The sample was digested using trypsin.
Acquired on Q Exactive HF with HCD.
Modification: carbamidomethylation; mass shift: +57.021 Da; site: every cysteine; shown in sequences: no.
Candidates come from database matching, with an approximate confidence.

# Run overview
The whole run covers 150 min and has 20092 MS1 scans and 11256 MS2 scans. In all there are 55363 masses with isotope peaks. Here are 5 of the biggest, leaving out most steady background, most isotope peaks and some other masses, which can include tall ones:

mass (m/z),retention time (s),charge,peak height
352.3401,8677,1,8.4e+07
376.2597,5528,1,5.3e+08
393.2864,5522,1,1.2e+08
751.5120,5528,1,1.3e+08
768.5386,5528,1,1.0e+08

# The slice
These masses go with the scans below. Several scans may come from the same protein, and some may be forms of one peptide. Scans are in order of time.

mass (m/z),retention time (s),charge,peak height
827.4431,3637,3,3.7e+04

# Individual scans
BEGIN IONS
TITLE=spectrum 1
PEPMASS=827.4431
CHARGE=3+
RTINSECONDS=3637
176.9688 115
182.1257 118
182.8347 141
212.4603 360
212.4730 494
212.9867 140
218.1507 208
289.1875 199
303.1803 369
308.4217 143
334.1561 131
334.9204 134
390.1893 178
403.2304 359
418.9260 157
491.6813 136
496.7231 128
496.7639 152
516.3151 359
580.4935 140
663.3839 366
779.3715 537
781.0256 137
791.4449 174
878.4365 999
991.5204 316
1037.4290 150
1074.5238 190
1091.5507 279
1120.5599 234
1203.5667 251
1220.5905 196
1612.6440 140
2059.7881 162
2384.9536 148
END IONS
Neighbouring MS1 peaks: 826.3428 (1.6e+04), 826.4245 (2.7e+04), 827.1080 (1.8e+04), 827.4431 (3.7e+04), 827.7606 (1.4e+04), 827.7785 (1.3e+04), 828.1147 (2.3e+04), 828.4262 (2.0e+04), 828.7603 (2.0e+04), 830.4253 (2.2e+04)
Peak labels: y2+ (218.1507), y3+ (289.1875), y4+ (403.2304), y5+ (516.3151), y6+ (663.3839), y7+ (791.4449), y10+ (1091.5507), y11+ (1220.5905), y10-NH3+ (1074.5238), y11-NH3+ (1203.5667)
Putative peptide: VRLGEHNIEVLEGNEQFINAAK
How sure: 90%
Alternative assignments: none

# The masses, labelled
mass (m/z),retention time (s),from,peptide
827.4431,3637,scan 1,VRLGEHNIEVLEGNEQFINAAK